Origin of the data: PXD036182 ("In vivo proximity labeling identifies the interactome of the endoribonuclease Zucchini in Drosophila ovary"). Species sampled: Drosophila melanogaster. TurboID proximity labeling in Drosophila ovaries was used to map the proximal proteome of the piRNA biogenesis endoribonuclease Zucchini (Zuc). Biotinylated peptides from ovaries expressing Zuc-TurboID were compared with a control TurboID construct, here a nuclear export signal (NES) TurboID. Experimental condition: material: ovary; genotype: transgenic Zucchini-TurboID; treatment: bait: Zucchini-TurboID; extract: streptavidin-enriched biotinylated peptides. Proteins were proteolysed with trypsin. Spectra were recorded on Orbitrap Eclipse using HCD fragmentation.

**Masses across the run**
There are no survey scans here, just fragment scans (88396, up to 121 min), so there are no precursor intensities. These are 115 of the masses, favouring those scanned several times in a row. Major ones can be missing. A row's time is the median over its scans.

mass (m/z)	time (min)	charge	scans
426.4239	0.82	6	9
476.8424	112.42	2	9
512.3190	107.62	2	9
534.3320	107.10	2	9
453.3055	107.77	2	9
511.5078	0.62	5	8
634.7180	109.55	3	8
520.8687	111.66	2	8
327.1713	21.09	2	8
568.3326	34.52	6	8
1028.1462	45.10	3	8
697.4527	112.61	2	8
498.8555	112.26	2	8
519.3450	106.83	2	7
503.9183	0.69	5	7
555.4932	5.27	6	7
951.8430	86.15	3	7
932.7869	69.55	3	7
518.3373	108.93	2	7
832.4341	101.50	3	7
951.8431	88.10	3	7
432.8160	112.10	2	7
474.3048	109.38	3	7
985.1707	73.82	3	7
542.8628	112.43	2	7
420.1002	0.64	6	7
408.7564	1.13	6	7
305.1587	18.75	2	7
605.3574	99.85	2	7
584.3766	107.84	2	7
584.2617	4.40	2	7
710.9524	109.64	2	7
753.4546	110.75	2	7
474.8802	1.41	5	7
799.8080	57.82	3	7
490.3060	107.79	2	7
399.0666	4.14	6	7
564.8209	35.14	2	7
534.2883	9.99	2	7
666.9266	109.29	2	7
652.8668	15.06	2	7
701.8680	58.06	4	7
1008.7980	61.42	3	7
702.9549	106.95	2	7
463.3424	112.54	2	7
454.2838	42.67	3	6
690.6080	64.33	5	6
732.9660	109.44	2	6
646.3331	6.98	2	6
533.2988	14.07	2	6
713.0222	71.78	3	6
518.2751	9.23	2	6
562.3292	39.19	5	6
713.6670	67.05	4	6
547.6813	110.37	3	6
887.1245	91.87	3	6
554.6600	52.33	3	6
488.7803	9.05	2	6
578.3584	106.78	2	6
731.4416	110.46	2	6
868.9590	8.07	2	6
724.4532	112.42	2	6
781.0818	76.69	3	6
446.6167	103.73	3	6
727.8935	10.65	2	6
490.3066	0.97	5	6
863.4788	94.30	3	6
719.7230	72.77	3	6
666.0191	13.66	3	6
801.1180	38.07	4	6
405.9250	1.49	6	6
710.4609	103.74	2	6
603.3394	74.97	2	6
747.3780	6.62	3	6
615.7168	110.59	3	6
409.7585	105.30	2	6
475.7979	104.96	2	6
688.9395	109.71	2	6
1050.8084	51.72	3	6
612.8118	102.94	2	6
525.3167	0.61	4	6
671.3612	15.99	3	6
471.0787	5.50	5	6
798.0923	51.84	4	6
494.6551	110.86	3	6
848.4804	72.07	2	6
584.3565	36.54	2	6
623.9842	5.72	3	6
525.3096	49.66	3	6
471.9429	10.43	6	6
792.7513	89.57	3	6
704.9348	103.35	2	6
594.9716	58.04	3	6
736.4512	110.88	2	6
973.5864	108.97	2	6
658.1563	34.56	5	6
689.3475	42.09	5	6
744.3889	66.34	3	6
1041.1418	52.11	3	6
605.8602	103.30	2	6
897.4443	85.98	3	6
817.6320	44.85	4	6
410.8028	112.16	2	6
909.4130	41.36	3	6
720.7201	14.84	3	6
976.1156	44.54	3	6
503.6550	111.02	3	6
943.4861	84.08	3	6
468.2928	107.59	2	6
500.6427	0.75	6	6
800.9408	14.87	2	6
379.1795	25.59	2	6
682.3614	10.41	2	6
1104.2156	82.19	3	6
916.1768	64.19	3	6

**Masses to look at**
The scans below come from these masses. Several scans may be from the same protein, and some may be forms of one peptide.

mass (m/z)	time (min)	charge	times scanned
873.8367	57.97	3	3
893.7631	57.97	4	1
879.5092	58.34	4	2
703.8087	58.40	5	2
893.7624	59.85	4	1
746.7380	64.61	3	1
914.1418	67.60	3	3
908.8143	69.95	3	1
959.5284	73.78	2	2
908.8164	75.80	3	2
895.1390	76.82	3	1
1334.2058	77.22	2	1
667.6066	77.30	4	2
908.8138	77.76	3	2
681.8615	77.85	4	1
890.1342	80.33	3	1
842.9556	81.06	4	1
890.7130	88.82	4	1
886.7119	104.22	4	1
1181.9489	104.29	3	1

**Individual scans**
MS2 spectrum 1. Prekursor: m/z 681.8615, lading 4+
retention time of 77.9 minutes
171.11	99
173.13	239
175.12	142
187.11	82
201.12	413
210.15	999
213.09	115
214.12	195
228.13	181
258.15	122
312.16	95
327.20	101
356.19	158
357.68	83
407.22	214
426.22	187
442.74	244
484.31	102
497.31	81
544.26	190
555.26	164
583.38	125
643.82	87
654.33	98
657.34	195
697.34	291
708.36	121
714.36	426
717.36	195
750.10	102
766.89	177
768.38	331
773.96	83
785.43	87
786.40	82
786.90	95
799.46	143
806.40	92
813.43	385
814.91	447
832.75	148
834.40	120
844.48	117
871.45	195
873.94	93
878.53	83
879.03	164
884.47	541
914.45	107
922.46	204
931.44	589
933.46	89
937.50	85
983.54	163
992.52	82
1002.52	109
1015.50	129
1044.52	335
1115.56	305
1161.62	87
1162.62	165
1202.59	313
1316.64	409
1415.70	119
Call: (cam)-IGQMGLGVAVLGGVVNSALYNVEGGHR
Assignment confidence: 85%
Runners-up: none in contention
What each peak is:
- y1, 175.12
- y4, 426.22
- y5, 555.26
- y6, 654.33
- y7, 768.38
- y8, 931.44
- y9, 1044.52
- y10, 1115.56
- y11, 1202.59
- y12, 1316.64
- y13, 1415.70
- y13^2+, 708.36
- y15^2+, 786.40
- y16^2+, 814.91
- y17^2+, 871.45
- b1, 171.11
- b2, 228.13
- b3, 356.19
- b5, 544.26
- b6, 657.34
- b7, 714.36
- b8, 813.43
- b9, 884.47
- b10, 983.54
- y16-17^2+, 806.40
- b7-17, 697.34
- a8, 785.43
- internal VN, 214.12
- internal GLGV, 327.20
- y15^2+ M+1, 786.90

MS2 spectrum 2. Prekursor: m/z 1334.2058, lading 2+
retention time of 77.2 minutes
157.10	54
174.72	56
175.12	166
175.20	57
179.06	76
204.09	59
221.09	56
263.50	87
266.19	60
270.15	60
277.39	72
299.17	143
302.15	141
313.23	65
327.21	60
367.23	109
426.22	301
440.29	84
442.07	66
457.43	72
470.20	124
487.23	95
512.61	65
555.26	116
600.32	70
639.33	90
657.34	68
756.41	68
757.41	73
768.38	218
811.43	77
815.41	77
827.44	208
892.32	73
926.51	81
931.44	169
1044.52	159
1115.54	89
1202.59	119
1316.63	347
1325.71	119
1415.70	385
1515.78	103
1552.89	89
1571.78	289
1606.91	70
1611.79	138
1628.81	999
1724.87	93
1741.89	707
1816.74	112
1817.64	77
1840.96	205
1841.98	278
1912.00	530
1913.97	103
Relative to scan 1, this peptide measures about 57.02 Da lighter. Recurring here: scan 1's y5, y7, y8, y9, y10, y11, y12 and y13. Moved by the same mass: scan 1's b3 to 299.17, b5 to 487.23, b6 to 600.32, b7 to 657.34, b8 to 756.41.
Call: IGQMGLGVAVLGGVVNSALYNVEGGHR
Assignment confidence: 99%
Runners-up: none in contention
What each peak is:
- y1, 175.12
- y4, 426.22
- y5, 555.26
- y7, 768.38
- y8, 931.44
- y9, 1044.52
- y10, 1115.54
- y11, 1202.59
- y12, 1316.63
- y13, 1415.70
- y15, 1571.78
- y16, 1628.81
- y17, 1741.89
- y18, 1840.96
- y19, 1912.00
- b3, 299.17
- b5, 487.23
- b6, 600.32
- b7, 657.34
- b8, 756.41
- b9, 827.44
- b10, 926.51
- y16-17, 1611.79
- y17-17, 1724.87
- b5-17, 470.20
- b7-18, 639.33
- internal GV, 157.10
- internal MGL, 302.15

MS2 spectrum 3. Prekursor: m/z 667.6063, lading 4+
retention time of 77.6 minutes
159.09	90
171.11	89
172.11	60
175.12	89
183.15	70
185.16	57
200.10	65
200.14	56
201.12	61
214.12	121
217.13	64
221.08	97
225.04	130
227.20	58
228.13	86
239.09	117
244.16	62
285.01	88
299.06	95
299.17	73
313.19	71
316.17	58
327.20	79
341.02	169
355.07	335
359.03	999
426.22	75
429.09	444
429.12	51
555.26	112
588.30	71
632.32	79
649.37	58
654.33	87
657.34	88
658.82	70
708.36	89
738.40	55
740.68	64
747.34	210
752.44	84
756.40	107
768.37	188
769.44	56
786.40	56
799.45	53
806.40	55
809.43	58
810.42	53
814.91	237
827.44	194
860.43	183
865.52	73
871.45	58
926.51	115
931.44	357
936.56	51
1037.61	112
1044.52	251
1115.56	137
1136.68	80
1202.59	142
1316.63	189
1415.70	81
The same neutral mass as scan 2, at another charge and at about the same time. Shared peaks include that scan's y5, y7, y8, y9, y10, y11, y12 and y13.
Call: IGQMGLGVAVLGGVVNSALYNVEGGHR
Assignment confidence: 99%
Runners-up: none in contention
What each peak is:
- y1, 175.12
- y4, 426.22
- y5, 555.26
- y6, 654.33
- y7, 768.37
- y8, 931.44
- y9, 1044.52
- y10, 1115.56
- y11, 1202.59
- y12, 1316.63
- y12^2+, 658.82
- y13, 1415.70
- y13^2+, 708.36
- y15^2+, 786.40
- y16^2+, 814.91
- y17^2+, 871.45
- b2, 171.11
- b3, 299.17
- b7, 657.34
- b8, 756.40
- b9, 827.44
- b10, 926.51
- y16-17^2+, 806.40
- b8-18, 738.40
- b9-18, 809.43
- b9-17, 810.42
- internal GGV, 214.12
- internal GLG, 228.13
- internal VVN, 313.19
- internal GLGV, 327.20

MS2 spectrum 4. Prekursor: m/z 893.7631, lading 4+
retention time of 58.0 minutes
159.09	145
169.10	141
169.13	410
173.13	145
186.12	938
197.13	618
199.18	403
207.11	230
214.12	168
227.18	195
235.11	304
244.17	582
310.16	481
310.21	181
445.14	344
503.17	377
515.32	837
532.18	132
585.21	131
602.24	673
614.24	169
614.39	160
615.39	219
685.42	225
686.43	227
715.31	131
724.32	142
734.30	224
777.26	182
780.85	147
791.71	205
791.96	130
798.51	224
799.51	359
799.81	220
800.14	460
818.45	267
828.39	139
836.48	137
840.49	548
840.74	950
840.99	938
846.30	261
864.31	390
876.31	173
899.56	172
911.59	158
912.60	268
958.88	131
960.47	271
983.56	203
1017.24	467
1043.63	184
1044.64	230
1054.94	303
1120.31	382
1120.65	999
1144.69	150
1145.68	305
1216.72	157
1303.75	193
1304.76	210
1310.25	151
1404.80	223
Call: NVPVITGSK(cam)DLQNVNITLRILYRPIPDQLPK
Assignment confidence: 30%
Runners-up: none in contention
What each peak is:
- y2, 244.17
- y22^2+, 1310.25
- y25^3+, 983.56
- y26^3+, 1017.24
- y27^3+, 1054.94
- y29^3+, 1120.31
- y29^4+, 840.49
- b2, 214.12
- a2, 186.12
- y29^4+ M+1, 840.74
- y29^4+ M+2, 840.99
- y29^3+ M+1, 1120.65

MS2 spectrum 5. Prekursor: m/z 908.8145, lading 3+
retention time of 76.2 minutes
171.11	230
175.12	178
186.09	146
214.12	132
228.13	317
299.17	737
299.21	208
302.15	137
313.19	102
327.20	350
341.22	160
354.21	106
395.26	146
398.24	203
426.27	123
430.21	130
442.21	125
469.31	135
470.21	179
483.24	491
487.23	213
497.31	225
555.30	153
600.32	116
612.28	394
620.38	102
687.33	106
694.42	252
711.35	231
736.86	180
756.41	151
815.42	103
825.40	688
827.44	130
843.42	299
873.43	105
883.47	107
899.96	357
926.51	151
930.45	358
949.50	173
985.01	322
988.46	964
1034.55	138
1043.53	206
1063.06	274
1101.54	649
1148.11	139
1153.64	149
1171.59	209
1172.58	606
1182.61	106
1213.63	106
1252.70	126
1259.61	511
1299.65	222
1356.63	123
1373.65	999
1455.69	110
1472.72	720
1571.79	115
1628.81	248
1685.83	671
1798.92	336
Relative to scan 2, this peptide measures about 57.02 Da heavier. Shared peaks include that scan's b3, b5, b6, b8, b9, b10 and y1. Shifted by that mass: that scan's y4 to 483.24, y5 to 612.28, y7 to 825.40, y8 to 988.46, y9 to 1101.54.
Call: IGQMGLGVAVLGGVVNSALYNVEGGH(cam)R
Assignment confidence: 70%
Runners-up: none in contention
What each peak is:
- y1, 175.12
- y4, 483.24
- y5, 612.28
- y6, 711.35
- y7, 825.40
- y8, 988.46
- y9, 1101.54
- y10, 1172.58
- y11, 1259.61
- y12, 1373.65
- y12^2+, 687.33
- y13, 1472.72
- y13^2+, 736.86
- y14, 1571.79
- y15, 1628.81
- y16, 1685.83
- y16^2+, 843.42
- y17, 1798.92
- y17^2+, 899.96
- y18^2+, 949.50
- y19^2+, 985.01
- y20^2+, 1034.55
- y21^2+, 1063.06
- y23^2+, 1148.11
- y24^2+, 1213.63
- b2, 171.11
- b3, 299.17
- b4, 430.21
- b5, 487.23
- b6, 600.32
- b8, 756.41
- b9, 827.44
- b10, 926.51
- b13, 1153.64
- b14, 1252.70
- y12-17, 1356.63
- y13-17, 1455.69
- b5-17, 470.21
- internal GQ, 186.09
- internal VN, 214.12
- internal GLG, 228.13
- internal MGL, 302.15
- internal VVN, 313.19
- internal GLGV, 327.20
- internal LGVA, 341.22

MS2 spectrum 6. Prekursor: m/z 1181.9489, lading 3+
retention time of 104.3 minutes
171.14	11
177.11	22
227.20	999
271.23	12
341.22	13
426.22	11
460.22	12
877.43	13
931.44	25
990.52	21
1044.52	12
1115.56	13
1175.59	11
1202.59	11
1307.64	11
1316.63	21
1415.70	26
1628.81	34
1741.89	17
Against scan 1, this peptide measures about 819.41 Da heavier. Recurring here: scan 1's y4, y8, y9, y10, y11, y12 and y13. Shifted by that mass: that scan's b1 to 990.52 (b8 here), b3 to 1175.59 (b10 here).
Call: (ac)-AAQFFNRIGQMGLGVAVLGGVVNSALYNVEGGHR
Assignment confidence: 90%
Runners-up: none in contention
What each peak is:
- y4, 426.22
- y8, 931.44
- y9, 1044.52
- y10, 1115.56
- y11, 1202.59
- y12, 1316.63
- y13, 1415.70
- y16, 1628.81
- y17, 1741.89
- b4, 460.22
- b7, 877.43
- b8, 990.52
- b10, 1175.59

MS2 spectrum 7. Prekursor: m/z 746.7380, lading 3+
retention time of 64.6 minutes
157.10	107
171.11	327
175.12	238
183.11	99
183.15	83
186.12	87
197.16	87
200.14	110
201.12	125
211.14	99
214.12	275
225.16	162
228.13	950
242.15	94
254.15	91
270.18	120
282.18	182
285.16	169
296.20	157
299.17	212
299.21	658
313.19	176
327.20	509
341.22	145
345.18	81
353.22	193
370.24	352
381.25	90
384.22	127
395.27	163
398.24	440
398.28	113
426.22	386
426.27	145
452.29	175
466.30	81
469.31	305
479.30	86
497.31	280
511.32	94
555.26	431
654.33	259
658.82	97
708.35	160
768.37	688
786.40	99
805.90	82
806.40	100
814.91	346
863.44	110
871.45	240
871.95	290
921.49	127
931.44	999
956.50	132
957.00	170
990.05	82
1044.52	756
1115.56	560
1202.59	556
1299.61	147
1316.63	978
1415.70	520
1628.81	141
Compared with scan 3, this peptide measures about 429.20 Da lighter. Shared peaks include that scan's y11, y12, y12^2+, y13, y13^2+, y15^2+, y16^2+ and y17^2+. Shifted by that mass: that scan's b7 to 228.13 (b3 here), b8 to 327.20 (b4 here), b9 to 398.24 (b5 here), b10 to 497.31 (b6 here).
Call: GLGVAVLGGVVNSALYNVEGGHR
Assignment confidence: 99%
Runners-up: none in contention
What each peak is:
- y1, 175.12
- y4, 426.22
- y5, 555.26
- y6, 654.33
- y7, 768.37
- y8, 931.44
- y9, 1044.52
- y10, 1115.56
- y11, 1202.59
- y12, 1316.63
- y12^2+, 658.82
- y13, 1415.70
- y13^2+, 708.35
- y15^2+, 786.40
- y16, 1628.81
- y16^2+, 814.91
- y17^2+, 871.45
- y19^2+, 956.50
- b2, 171.11
- b3, 228.13
- b4, 327.20
- b5, 398.24
- b6, 497.31
- y12-17, 1299.61
- y16-18^2+, 805.90
- y16-17^2+, 806.40
- b6-18, 479.30
- a3, 200.14
- a4, 299.21
- a5, 370.24
- a6, 469.31
- internal GV, 157.10
- internal VN-28, 186.12
- internal VN, 214.12
- internal LGV, 270.18
- internal VVN, 313.19
- internal LGVA, 341.22
- y17^2+ M+1, 871.95
- y19^2+ M+1, 957.00

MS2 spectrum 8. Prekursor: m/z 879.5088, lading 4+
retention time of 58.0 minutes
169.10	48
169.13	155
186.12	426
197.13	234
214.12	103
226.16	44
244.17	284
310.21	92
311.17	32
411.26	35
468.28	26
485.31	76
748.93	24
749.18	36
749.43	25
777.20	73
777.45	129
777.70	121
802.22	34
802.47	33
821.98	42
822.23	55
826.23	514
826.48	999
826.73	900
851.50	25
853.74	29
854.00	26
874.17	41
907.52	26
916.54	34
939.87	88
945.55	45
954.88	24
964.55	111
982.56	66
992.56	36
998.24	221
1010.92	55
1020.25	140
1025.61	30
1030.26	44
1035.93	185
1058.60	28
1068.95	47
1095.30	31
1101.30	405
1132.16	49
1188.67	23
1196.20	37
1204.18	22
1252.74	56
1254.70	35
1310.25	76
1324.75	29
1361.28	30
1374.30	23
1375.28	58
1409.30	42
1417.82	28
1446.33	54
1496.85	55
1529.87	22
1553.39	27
Call: NVPVITGSKDLQNVNITLRILYRPIPDQLPK
Assignment confidence: 99%
Runners-up: none in contention
What each peak is:
- y2, 244.17
- y4, 485.31
- y8, 907.52
- y17^2+, 1025.61
- y19^2+, 1132.16
- y20^2+, 1196.20
- y21^2+, 1252.74
- y22^2+, 1310.25
- y23^2+, 1374.30
- y23^3+, 916.54
- y24^2+, 1417.82
- y24^3+, 945.55
- y25^2+, 1446.33
- y25^3+, 964.55
- y26^2+, 1496.85
- y26^3+, 998.24
- y27^2+, 1553.39
- y27^3+, 1035.93
- y28^3+, 1068.95
- y29^3+, 1101.30
- y29^4+, 826.23
- b2, 214.12
- b3, 311.17
- y2-18, 226.16
- y4-17, 468.28
- y24-17^2+, 1409.30
- a2, 186.12
- internal PVI, 310.21
- internal PVIT, 411.26
- y29^4+ M+1, 826.48
- y29^4+ M+2, 826.73

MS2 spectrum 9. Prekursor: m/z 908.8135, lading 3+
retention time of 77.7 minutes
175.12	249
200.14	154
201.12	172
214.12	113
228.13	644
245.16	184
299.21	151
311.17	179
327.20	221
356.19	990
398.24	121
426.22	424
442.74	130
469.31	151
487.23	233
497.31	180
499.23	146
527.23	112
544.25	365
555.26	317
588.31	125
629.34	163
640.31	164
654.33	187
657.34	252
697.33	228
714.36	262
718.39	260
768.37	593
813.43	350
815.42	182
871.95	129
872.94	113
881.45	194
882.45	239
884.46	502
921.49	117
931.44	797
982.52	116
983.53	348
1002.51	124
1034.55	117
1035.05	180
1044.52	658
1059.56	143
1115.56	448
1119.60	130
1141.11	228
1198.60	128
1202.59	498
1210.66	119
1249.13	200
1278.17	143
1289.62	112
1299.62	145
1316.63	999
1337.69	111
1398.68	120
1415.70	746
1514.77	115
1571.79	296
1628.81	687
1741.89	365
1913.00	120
Same neutral mass as scan 1, at another charge and at about the same time. Shared peaks include scan 1's y6, y7, y8, y9, y10, y11, y12 and y13.
Call: (cam)-IGQMGLGVAVLGGVVNSALYNVEGGHR
Assignment confidence: 70%
Runners-up: none in contention
What each peak is:
- y1, 175.12
- y4, 426.22
- y5, 555.26
- y6, 654.33
- y7, 768.37
- y8, 931.44
- y9, 1044.52
- y10, 1115.56
- y11, 1202.59
- y12, 1316.63
- y13, 1415.70
- y14, 1514.77
- y15, 1571.79
- y16, 1628.81
- y17, 1741.89
- y21^2+, 1034.55
- y23^2+, 1119.60
- b2, 228.13
- b3, 356.19
- b4, 487.23
- b5, 544.25
- b6, 657.34
- b7, 714.36
- b8, 813.43
- b9, 884.46
- b10, 983.53
- b13, 1210.66
- y12-17, 1299.62
- y13-17, 1398.68
- b5-17, 527.23
- b6-17, 640.31
- b7-17, 697.33
- a2, 200.14
- a6, 629.34
- internal VN, 214.12
- internal GLGV, 327.20
- y21^2+ M+1, 1035.05

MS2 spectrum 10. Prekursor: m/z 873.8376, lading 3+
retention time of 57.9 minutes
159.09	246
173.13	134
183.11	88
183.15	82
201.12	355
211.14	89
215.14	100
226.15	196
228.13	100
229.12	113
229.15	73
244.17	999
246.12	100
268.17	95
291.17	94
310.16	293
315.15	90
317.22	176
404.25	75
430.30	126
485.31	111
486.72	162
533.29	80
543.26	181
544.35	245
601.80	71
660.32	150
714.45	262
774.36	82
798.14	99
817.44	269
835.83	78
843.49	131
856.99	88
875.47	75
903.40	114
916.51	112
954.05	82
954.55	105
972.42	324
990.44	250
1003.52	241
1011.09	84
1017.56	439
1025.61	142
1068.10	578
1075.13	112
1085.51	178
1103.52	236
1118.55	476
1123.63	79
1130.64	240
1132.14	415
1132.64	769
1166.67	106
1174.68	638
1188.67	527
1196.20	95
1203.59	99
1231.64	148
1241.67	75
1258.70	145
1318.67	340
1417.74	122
Compared with scan 8, the neutral mass is about 895.52 Da lighter. Shared peaks include scan 8's y2, y4, y17^2+ and y20^2+.
Call: DLQNVNITLRILYRPIPDQLPK
Assignment confidence: 90%
Runners-up: none in contention
What each peak is:
- y2, 244.17
- y4, 485.31
- y17^2+, 1025.61
- y20^2+, 1196.20
- b2, 229.12
- b14^2+, 856.99
- b18^2+, 1068.10
- b19^2+, 1132.14
- b20^2+, 1188.67
- y2-18, 226.15
- a2, 201.12
- b19^2+ M+1, 1132.64

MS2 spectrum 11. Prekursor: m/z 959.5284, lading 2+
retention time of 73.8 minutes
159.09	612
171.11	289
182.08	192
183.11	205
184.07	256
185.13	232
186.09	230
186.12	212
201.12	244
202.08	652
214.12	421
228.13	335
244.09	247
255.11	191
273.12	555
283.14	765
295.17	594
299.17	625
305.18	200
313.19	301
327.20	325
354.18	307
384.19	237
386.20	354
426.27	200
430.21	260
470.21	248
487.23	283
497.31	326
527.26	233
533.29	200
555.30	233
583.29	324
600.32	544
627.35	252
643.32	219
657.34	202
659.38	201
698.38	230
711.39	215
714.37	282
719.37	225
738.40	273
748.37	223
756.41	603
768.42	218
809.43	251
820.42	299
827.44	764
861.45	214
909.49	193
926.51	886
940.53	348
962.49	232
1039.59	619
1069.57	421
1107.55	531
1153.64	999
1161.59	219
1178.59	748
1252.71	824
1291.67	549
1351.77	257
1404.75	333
Against scan 3, the neutral mass is about 749.35 Da lighter. The peaks in common include scan 3's b2, b3, b7, b8, b9 and b10. Shifted by that mass: that scan's y9 to 295.17 (y2 here).
Call: IGQMGLGVAVLGGVVNSALY
Assignment confidence: 99%
Runners-up: none in contention
What each peak is:
- y1, 182.08
- y2, 295.17
- b2, 171.11
- b3, 299.17
- b4, 430.21
- b5, 487.23
- b6, 600.32
- b7, 657.34
- b8, 756.41
- b9, 827.44
- b10, 926.51
- b11, 1039.59
- b13, 1153.64
- b14, 1252.71
- b15, 1351.77
- y9-18, 861.45
- b5-17, 470.21
- b6-17, 583.29
- b8-18, 738.40
- b9-18, 809.43
- b10-17, 909.49
- internal NS-18, 184.07
- internal AL, 185.13
- internal GQ, 186.09
- internal VN-28, 186.12
- internal NS, 202.08
- internal VN, 214.12
- internal GLG, 228.13
- internal NSA-18, 255.11
- internal NSA, 273.12
- internal VVN, 313.19
- internal GLGV, 327.20
- internal NSAL, 386.20

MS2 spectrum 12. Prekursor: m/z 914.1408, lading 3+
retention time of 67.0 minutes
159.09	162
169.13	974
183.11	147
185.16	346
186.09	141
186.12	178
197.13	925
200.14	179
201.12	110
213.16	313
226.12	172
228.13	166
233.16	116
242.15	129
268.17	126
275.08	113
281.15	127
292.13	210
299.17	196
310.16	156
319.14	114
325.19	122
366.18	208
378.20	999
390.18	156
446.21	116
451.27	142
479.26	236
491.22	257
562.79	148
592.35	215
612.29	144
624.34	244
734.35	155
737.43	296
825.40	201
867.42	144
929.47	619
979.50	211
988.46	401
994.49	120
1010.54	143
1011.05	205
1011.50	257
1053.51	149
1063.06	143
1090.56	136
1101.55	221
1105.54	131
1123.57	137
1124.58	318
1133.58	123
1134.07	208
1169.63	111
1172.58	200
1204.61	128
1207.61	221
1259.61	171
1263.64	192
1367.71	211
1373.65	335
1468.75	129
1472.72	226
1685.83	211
Call: IGQM(ox)GLGVAVLGGVVNSALYNVEGGH(cam)R
Assignment confidence: 65%
Runners-up: IGQM(ox)GLGVAVLGGVVNSALYNVE(cam)GGHR (confidence 5%)
What each peak is for the first candidate:
- y5, 612.29
- y7, 825.40
- y8, 988.46
- y9, 1101.55
- y10, 1172.58
- y11, 1259.61
- y12, 1373.65
- y13, 1472.72
- y16, 1685.83
- y21^2+, 1063.06
- b3, 299.17
- b4, 446.21
- b13, 1169.63

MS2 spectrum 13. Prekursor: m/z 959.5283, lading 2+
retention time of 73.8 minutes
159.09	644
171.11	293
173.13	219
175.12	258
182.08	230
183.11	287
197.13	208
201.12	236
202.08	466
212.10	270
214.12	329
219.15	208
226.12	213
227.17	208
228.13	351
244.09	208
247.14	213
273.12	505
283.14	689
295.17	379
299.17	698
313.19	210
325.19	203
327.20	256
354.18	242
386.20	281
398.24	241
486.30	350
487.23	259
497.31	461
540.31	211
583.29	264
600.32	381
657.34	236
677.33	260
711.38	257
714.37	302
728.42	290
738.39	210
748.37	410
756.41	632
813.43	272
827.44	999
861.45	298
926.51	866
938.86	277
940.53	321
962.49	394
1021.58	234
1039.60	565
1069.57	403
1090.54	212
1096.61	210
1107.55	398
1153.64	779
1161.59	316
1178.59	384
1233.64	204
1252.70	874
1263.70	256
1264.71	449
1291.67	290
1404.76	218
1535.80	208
The same precursor as scan 11 and at about the same time. The peaks in common include that scan's b8, b9, b10, b11, b13, b14, y1 and y2.
Call: IGQMGLGVAVLGGVVNSALY
Assignment confidence: 99%
Runners-up: none in contention
What each peak is:
- y1, 182.08
- y2, 295.17
- b2, 171.11
- b3, 299.17
- b5, 487.23
- b6, 600.32
- b7, 657.34
- b8, 756.41
- b9, 827.44
- b10, 926.51
- b11, 1039.60
- b12, 1096.61
- b13, 1153.64
- b14, 1252.70
- y9-18, 861.45
- b6-17, 583.29
- b8-18, 738.39
- b11-18, 1021.58
- internal GGV, 214.12
- internal GLG, 228.13
- internal NSA, 273.12
- internal VVN, 313.19
- internal GLGV, 327.20
- internal NSAL, 386.20

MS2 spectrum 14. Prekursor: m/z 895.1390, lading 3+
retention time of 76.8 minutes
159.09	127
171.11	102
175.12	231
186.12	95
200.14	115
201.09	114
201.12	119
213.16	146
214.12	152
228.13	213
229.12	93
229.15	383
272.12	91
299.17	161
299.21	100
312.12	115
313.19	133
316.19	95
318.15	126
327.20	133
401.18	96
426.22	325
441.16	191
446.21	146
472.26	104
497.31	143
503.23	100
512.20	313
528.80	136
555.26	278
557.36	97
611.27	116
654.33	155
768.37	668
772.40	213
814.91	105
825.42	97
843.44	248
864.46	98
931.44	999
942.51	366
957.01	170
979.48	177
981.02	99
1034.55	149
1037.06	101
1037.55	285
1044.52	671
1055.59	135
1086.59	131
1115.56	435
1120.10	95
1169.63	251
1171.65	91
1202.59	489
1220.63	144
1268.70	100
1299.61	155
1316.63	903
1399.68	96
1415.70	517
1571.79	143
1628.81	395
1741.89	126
Compared with scan 2, the neutral mass is about 16.00 Da heavier. The peaks in common include scan 2's y9, y10, y11, y12, y13, y15, y16 and y17. Shifted by that mass: that scan's b5 to 503.23, b8 to 772.40, b9 to 843.44, b10 to 942.51.
Call: IGQM(ox)GLGVAVLGGVVNSALYNVEGGHR
Assignment confidence: 99%
Runners-up: none in contention
What each peak is:
- y1, 175.12
- y4, 426.22
- y5, 555.26
- y6, 654.33
- y7, 768.37
- y8, 931.44
- y9, 1044.52
- y10, 1115.56
- y11, 1202.59
- y12, 1316.63
- y13, 1415.70
- y15, 1571.79
- y16, 1628.81
- y16^2+, 814.91
- y17, 1741.89
- y21^2+, 1034.55
- b2, 171.11
- b3, 299.17
- b4, 446.21
- b5, 503.23
- b8, 772.40
- b9, 843.44
- b10, 942.51
- b11, 1055.59
- b13, 1169.63
- b14, 1268.70
- y12-17, 1299.61
- b9-18, 825.42
- internal VN-28, 186.12
- internal VE-28, 201.12
- internal VL, 213.16
- internal VN, 214.12
- internal GLG, 228.13
- internal VE, 229.12
- internal VVN, 313.19
- internal M(ox)GL, 318.15
- internal GLGV, 327.20

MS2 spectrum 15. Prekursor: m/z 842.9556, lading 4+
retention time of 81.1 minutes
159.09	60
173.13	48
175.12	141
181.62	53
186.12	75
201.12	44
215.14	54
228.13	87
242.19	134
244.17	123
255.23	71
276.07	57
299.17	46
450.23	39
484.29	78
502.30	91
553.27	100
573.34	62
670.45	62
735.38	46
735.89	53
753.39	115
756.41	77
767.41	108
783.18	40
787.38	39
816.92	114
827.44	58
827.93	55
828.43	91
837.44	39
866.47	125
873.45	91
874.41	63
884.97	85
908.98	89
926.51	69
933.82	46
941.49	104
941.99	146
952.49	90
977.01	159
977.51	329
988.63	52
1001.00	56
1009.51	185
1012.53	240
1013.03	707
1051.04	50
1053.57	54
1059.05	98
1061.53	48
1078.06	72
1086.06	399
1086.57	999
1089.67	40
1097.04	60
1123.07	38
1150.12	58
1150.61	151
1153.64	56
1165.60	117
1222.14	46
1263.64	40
Compared with scan 2, the neutral mass is about 701.40 Da heavier. The peaks in common include scan 2's b3, b8, b9, b10 and y1.
Call: IGQMGLGVAVLGGVVNSALYNVEGGHRAVIFDR
Assignment confidence: 90%
Runners-up: none in contention
What each peak is:
- y1, 175.12
- y13^2+, 735.38
- y14^2+, 816.92
- y15^2+, 873.45
- y16^2+, 908.98
- y17^2+, 952.49
- y18^2+, 1009.51
- y19^2+, 1059.05
- y22^2+, 1165.60
- y23^2+, 1222.14
- b3, 299.17
- b8, 756.41
- b9, 827.44
- b10, 926.51
- b13, 1153.64
- y18-17^2+, 1001.00
- y13^2+ M+1, 735.89

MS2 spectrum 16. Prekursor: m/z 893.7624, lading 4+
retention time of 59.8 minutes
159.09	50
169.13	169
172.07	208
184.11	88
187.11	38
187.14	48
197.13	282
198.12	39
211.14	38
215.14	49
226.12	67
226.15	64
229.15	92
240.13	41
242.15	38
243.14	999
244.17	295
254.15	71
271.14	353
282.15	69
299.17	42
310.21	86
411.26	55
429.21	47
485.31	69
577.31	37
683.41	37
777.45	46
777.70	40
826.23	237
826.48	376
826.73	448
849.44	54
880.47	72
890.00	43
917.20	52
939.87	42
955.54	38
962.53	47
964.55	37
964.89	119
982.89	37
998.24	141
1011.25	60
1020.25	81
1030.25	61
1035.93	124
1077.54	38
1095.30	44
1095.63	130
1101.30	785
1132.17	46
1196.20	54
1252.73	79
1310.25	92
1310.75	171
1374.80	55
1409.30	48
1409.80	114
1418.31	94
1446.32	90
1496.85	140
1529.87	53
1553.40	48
Call: (cam)-NVPVITGSKDLQNVNITLRILYRPIPDQLPK
Assignment confidence: 35%
Runners-up: none in contention
What each peak is:
- y2, 244.17
- y4, 485.31
- y19^2+, 1132.17
- y20^2+, 1196.20
- y21^2+, 1252.73
- y22^2+, 1310.25
- y25^2+, 1446.32
- y25^3+, 964.55
- y26^2+, 1496.85
- y26^3+, 998.24
- y27^2+, 1553.40
- y27^3+, 1035.93
- y29^3+, 1101.30
- y29^4+, 826.23
- b1, 172.07
- b2, 271.14
- y2-18, 226.15
- y24-17^2+, 1409.30
- a2, 243.14
- internal VP-28, 169.13
- internal IT-28, 187.14
- internal VP, 197.13
- internal PI, 211.14
- internal IT, 215.14
- internal LQ, 242.15
- internal PVI, 310.21
- internal PVIT, 411.26
- y29^4+ M+1, 826.48
- y29^4+ M+2, 826.73
- y25^3+ M+1, 964.89
- y22^2+ M+1, 1310.75
- y24-17^2+ M+1, 1409.80

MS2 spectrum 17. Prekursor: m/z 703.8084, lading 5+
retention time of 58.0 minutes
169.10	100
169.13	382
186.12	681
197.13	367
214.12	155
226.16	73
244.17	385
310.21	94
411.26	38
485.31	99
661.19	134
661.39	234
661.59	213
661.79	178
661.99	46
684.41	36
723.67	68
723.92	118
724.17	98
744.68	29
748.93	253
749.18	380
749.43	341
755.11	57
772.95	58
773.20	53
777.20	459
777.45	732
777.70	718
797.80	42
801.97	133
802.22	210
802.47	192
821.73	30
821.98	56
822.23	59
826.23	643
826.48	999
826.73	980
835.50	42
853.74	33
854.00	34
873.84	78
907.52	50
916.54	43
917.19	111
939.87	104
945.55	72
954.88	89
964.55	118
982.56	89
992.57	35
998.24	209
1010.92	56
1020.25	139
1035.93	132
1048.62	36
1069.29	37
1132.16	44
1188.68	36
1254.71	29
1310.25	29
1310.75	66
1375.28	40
Same neutral mass as scan 8, at another charge and at about the same time. Recurring here: that scan's y8, y19^2+, y22^2+, y23^3+, y24^3+, y25^3+, y26^3+ and y27^3+.
Call: NVPVITGSKDLQNVNITLRILYRPIPDQLPK
Assignment confidence: 90%
Runners-up: none in contention
What each peak is:
- y2, 244.17
- y4, 485.31
- y8, 907.52
- y19^2+, 1132.16
- y19^3+, 755.11
- y20^3+, 797.80
- y21^3+, 835.50
- y22^2+, 1310.25
- y22^3+, 873.84
- y23^3+, 916.54
- y24^3+, 945.55
- y25^3+, 964.55
- y26^3+, 998.24
- y27^3+, 1035.93
- y29^5+, 661.19
- b2, 214.12
- y2-18, 226.16
- y11-18^2+, 661.39
- a2, 186.12
- internal PVI, 310.21
- internal PVIT, 411.26
- y22^2+ M+1, 1310.75

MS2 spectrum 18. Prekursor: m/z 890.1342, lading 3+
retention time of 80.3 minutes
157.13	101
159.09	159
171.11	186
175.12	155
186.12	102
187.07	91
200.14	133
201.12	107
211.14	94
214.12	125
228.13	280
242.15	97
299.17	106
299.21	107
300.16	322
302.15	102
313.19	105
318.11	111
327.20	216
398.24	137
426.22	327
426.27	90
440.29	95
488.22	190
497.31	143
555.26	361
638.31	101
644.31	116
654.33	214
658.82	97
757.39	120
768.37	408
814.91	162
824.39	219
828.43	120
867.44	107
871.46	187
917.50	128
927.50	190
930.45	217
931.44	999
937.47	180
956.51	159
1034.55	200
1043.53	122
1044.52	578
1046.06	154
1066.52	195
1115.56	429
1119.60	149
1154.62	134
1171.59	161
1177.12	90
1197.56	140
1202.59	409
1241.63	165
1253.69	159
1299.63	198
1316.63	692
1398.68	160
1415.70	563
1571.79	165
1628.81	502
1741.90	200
Compared with scan 2, this peptide measures about 0.98 Da heavier. Recurring here: scan 2's y9, y10, y11, y12, y13, y15, y16 and y17. Moved by the same mass: scan 2's b3 to 300.16, b5 to 488.22, b8 to 757.39, b9 to 828.43, b10 to 927.50.
Call: IGQ(deam)MGLGVAVLGGVVNSALYNVEGGHR
Assignment confidence: 98%
Runners-up: none in contention
What each peak is:
- y1, 175.12
- y4, 426.22
- y5, 555.26
- y6, 654.33
- y7, 768.37
- y8, 931.44
- y9, 1044.52
- y10, 1115.56
- y11, 1202.59
- y12, 1316.63
- y12^2+, 658.82
- y13, 1415.70
- y15, 1571.79
- y16, 1628.81
- y16^2+, 814.91
- y17, 1741.90
- y17^2+, 871.46
- y19^2+, 956.51
- y21^2+, 1034.55
- y23^2+, 1119.60
- b2, 171.11
- b3, 300.16
- b5, 488.22
- b8, 757.39
- b9, 828.43
- b10, 927.50
- b13, 1154.62
- b14, 1253.69
- y13-17, 1398.68
- internal VN-28, 186.12
- internal GQ(deam), 187.07
- internal VN, 214.12
- internal GLG, 228.13
- internal MGL, 302.15
- internal VVN, 313.19
- internal GQ(deam)M, 318.11
- internal GLGV, 327.20

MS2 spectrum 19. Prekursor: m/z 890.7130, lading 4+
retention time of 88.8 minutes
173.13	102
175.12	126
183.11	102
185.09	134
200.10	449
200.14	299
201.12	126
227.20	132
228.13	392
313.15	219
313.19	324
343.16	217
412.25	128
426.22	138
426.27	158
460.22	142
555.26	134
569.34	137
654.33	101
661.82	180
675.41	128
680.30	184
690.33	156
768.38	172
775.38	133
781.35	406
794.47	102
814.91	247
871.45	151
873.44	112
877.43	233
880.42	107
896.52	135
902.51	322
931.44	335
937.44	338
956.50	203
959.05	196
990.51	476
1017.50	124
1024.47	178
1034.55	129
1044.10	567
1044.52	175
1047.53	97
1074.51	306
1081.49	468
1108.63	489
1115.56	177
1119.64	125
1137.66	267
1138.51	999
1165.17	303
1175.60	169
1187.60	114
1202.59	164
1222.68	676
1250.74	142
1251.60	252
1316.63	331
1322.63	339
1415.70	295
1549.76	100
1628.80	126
Relative to scan 6, the neutral mass is about 16.00 Da heavier. Shared peaks include that scan's y4, y8, y9, y10, y11, y12, y13 and y16.
Call: (ac)-AAQFFNRIGQM(ox)GLGVAVLGGVVNSALYNVEGGHR
Assignment confidence: 99%
Runners-up: none in contention
What each peak is:
- y1, 175.12
- y4, 426.22
- y5, 555.26
- y6, 654.33
- y7, 768.38
- y8, 931.44
- y9, 1044.52
- y10, 1115.56
- y11, 1202.59
- y12, 1316.63
- y13, 1415.70
- y16, 1628.80
- y16^2+, 814.91
- y17^2+, 871.45
- y19^2+, 956.50
- y21^2+, 1034.55
- b2, 185.09
- b3, 313.15
- b4, 460.22
- b7, 877.43
- b8, 990.51
- b9, 1047.53
- b10, 1175.60
- b11, 1322.63
- b11^2+, 661.82
- b12^2+, 690.33
- b14, 1549.76
- b14^2+, 775.38
- internal GLG, 228.13
- internal NVE, 343.16
Probably mixed in: AQLLTAGAGLLGALVAIGGSGVTSAM(ox)EAR/3 at m/z 891.15, with b2 200.10, b3 313.19, b4 426.27, y6 680.30, y7 781.35, y8 880.42, b10 896.52, y9 937.44, y10 1024.47, y11 1081.49, b13 1137.66, y12 1138.51, b14 1250.74, y13 1251.60

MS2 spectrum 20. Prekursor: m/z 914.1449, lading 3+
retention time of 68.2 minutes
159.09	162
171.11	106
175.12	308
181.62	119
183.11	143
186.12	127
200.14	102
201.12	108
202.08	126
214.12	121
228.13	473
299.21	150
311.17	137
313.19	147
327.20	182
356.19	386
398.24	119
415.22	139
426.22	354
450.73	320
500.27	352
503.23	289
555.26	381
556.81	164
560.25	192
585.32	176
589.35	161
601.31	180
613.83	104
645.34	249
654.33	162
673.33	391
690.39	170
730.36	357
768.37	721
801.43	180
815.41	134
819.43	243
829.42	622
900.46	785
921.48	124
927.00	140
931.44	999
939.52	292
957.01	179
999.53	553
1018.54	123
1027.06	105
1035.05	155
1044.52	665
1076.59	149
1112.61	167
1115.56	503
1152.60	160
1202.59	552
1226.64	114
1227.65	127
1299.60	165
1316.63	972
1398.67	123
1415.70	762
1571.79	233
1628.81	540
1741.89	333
Relative to scan 14, the neutral mass is about 57.02 Da heavier. Shared peaks include that scan's y9, y10, y11, y12, y13, y15, y16 and y17. Shifted by that mass: that scan's b2 to 228.13, b3 to 356.19, b4 to 503.23, b5 to 560.25, b8 to 829.42.
Call: (cam)-IGQM(ox)GLGVAVLGGVVNSALYNVEGGHR
Assignment confidence: 90%
Runners-up: none in contention
What each peak is:
- y1, 175.12
- y4, 426.22
- y5, 555.26
- y6, 654.33
- y7, 768.37
- y8, 931.44
- y9, 1044.52
- y10, 1115.56
- y11, 1202.59
- y12, 1316.63
- y13, 1415.70
- y15, 1571.79
- y16, 1628.81
- y17, 1741.89
- b1, 171.11
- b2, 228.13
- b3, 356.19
- b4, 503.23
- b5, 560.25
- b6, 673.33
- b7, 730.36
- b8, 829.42
- b9, 900.46
- b10, 999.53
- b11, 1112.61
- y12-17, 1299.60
- y13-17, 1398.67
- b12-17, 1152.60
- a2, 200.14
- a6, 645.34
- a8, 801.43
- internal VN-28, 186.12
- internal NS, 202.08
- internal VN, 214.12
- internal VVN, 313.19
- internal GLGV, 327.20

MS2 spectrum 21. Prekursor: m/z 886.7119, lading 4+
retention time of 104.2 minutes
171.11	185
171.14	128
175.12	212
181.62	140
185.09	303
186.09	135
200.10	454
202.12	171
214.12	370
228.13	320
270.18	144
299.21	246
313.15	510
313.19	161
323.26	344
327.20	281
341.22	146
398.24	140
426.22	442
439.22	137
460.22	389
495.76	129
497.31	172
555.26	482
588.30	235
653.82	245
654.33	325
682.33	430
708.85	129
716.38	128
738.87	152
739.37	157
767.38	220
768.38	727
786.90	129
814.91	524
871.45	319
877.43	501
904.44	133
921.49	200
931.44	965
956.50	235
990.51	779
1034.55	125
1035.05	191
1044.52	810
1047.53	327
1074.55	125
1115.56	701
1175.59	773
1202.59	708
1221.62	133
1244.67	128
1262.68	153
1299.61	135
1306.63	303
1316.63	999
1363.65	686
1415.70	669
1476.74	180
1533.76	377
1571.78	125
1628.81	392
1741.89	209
Same neutral mass as scan 6, at another charge and at about the same time. Recurring here: that scan's y8, y9, y10, y11, y12, y13, y16 and y17.
Call: (ac)-AAQFFNRIGQMGLGVAVLGGVVNSALYNVEGGHR
Assignment confidence: 99%
Runners-up: none in contention
What each peak is:
- y1, 175.12
- y4, 426.22
- y5, 555.26
- y6, 654.33
- y7, 768.38
- y8, 931.44
- y9, 1044.52
- y10, 1115.56
- y11, 1202.59
- y12, 1316.63
- y13, 1415.70
- y15, 1571.78
- y16, 1628.81
- y16^2+, 814.91
- y17, 1741.89
- y17^2+, 871.45
- y19^2+, 956.50
- y21^2+, 1034.55
- b2, 185.09
- b3, 313.15
- b4, 460.22
- b7, 877.43
- b7^2+, 439.22
- b8, 990.51
- b8^2+, 495.76
- b9, 1047.53
- b10, 1175.59
- b10^2+, 588.30
- b11, 1306.63
- b11^2+, 653.82
- b12, 1363.65
- b12^2+, 682.33
- b13, 1476.74
- b13^2+, 738.87
- b14, 1533.76
- b14^2+, 767.38
- y12-17, 1299.61
- internal IG, 171.11
- internal GQ, 186.09
- internal AQ, 200.10
- internal VN, 214.12
- internal GLG, 228.13
- internal LGV, 270.18
- internal VVN, 313.19
- internal GLGV, 327.20
- internal LGVA, 341.22
- b13^2+ M+1, 739.37
- y21^2+ M+1, 1035.05

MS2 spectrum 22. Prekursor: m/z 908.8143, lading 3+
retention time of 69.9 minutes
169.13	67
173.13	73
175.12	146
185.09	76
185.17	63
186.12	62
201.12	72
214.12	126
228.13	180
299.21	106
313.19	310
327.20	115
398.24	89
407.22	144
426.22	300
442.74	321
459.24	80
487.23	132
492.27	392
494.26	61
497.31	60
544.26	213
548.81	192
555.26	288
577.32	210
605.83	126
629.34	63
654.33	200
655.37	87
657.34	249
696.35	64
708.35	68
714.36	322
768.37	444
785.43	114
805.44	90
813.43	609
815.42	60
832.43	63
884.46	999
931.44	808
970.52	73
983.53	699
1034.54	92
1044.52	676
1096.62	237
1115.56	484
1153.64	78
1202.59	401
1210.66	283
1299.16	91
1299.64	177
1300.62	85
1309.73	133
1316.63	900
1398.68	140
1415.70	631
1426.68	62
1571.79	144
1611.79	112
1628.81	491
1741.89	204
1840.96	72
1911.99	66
The same neutral mass as scan 1, in a different charge state, but 8 min earlier. Recurring here: that scan's y7, y8, y9, y10, y11, y12, y13 and y13^2+.
Call: (cam)-IGQMGLGVAVLGGVVNSALYNVEGGHR
Assignment confidence: 60%
Runners-up: none in contention
What each peak is:
- y1, 175.12
- y4, 426.22
- y5, 555.26
- y6, 654.33
- y7, 768.37
- y8, 931.44
- y9, 1044.52
- y10, 1115.56
- y11, 1202.59
- y12, 1316.63
- y13, 1415.70
- y13^2+, 708.35
- y15, 1571.79
- y16, 1628.81
- y17, 1741.89
- y18, 1840.96
- y19, 1911.99
- y21^2+, 1034.54
- b2, 228.13
- b4, 487.23
- b5, 544.26
- b6, 657.34
- b7, 714.36
- b8, 813.43
- b9, 884.46
- b10, 983.53
- b11, 1096.62
- b12, 1153.64
- b13, 1210.66
- b14, 1309.73
- y13-17, 1398.68
- y16-17, 1611.79
- b7-18, 696.35
- a4, 459.24
- a6, 629.34
- a8, 785.43
- internal VN-28, 186.12
- internal VN, 214.12
- internal VVN, 313.19
- internal GLGV, 327.20

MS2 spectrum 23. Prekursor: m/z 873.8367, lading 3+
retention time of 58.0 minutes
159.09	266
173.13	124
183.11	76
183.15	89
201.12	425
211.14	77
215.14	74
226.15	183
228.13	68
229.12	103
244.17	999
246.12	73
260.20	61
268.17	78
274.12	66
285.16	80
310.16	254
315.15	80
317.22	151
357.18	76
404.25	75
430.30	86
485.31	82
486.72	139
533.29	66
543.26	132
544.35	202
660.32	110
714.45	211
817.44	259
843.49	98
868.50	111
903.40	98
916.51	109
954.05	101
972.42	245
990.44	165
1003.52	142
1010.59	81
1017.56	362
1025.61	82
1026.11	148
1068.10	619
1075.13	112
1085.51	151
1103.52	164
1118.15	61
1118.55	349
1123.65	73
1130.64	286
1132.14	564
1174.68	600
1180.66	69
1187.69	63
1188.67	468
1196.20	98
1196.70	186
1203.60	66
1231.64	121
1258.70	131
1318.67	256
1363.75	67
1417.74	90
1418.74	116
Same precursor as scan 10 and at about the same time. The peaks in common include that scan's b2, b18^2+, b19^2+, b20^2+, y2, y4, y17^2+ and y20^2+.
Call: DLQNVNITLRILYRPIPDQLPK
Assignment confidence: 90%
Runners-up: none in contention
What each peak is:
- y2, 244.17
- y4, 485.31
- y17^2+, 1025.61
- y20^2+, 1196.20
- b2, 229.12
- b3, 357.18
- b17^2+, 1010.59
- b18^2+, 1068.10
- b19^2+, 1132.14
- b20^2+, 1188.67
- y2-18, 226.15
- y19-17^2+, 1123.65
- y20-17^2+, 1187.69
- a2, 201.12
- y17^2+ M+1, 1026.11
- y20^2+ M+1, 1196.70

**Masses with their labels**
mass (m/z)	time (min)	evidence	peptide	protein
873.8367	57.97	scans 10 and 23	DLQNVNITLRILYRPIPDQLPK	Phb1
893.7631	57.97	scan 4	NVPVITGSK(cam)DLQNVNITLRILYRPIPDQLPK (only a guess)	Phb1, if the peptide is right
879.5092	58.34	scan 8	NVPVITGSKDLQNVNITLRILYRPIPDQLPK	Phb1
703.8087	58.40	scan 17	NVPVITGSKDLQNVNITLRILYRPIPDQLPK	Phb1
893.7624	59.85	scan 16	(cam)-NVPVITGSKDLQNVNITLRILYRPIPDQLPK (only a guess)	Phb1, if the peptide is right
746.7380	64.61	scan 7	GLGVAVLGGVVNSALYNVEGGHR	Phb1
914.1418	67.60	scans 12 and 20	(cam)-IGQM(ox)GLGVAVLGGVVNSALYNVEGGHR	Phb1
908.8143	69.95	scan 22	(cam)-IGQMGLGVAVLGGVVNSALYNVEGGHR (uncertain)	Phb1, if the peptide is right
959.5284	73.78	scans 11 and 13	IGQMGLGVAVLGGVVNSALY	Phb1
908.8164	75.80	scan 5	IGQMGLGVAVLGGVVNSALYNVEGGH(cam)R (uncertain)	Phb1, if the peptide is right
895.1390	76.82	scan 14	IGQM(ox)GLGVAVLGGVVNSALYNVEGGHR	Phb1
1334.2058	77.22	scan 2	IGQMGLGVAVLGGVVNSALYNVEGGHR	Phb1
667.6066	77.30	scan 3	IGQMGLGVAVLGGVVNSALYNVEGGHR	Phb1
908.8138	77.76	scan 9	(cam)-IGQMGLGVAVLGGVVNSALYNVEGGHR (uncertain)	Phb1, if the peptide is right
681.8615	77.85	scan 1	(cam)-IGQMGLGVAVLGGVVNSALYNVEGGHR	Phb1
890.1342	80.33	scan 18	IGQ(deam)MGLGVAVLGGVVNSALYNVEGGHR	Phb1
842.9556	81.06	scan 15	IGQMGLGVAVLGGVVNSALYNVEGGHRAVIFDR	Phb1
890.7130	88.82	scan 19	(ac)-AAQFFNRIGQM(ox)GLGVAVLGGVVNSALYNVEGGHR	Phb1
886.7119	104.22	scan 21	(ac)-AAQFFNRIGQMGLGVAVLGGVVNSALYNVEGGHR	Phb1
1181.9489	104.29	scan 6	(ac)-AAQFFNRIGQMGLGVAVLGGVVNSALYNVEGGHR	Phb1

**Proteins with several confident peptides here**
- Scans 1, 2, 3, 6, 7, 8, 10, 11, 13, 14, 15, 17, 18, 19, 20, 21 and 23: 7 peptides of Prohibitin 1 (Phb1, P24156). These scans cover residues 2-41 and 75-105 of its 276 residues. Scans 4, 5, 9, 12, 16 and 22 may belong here too.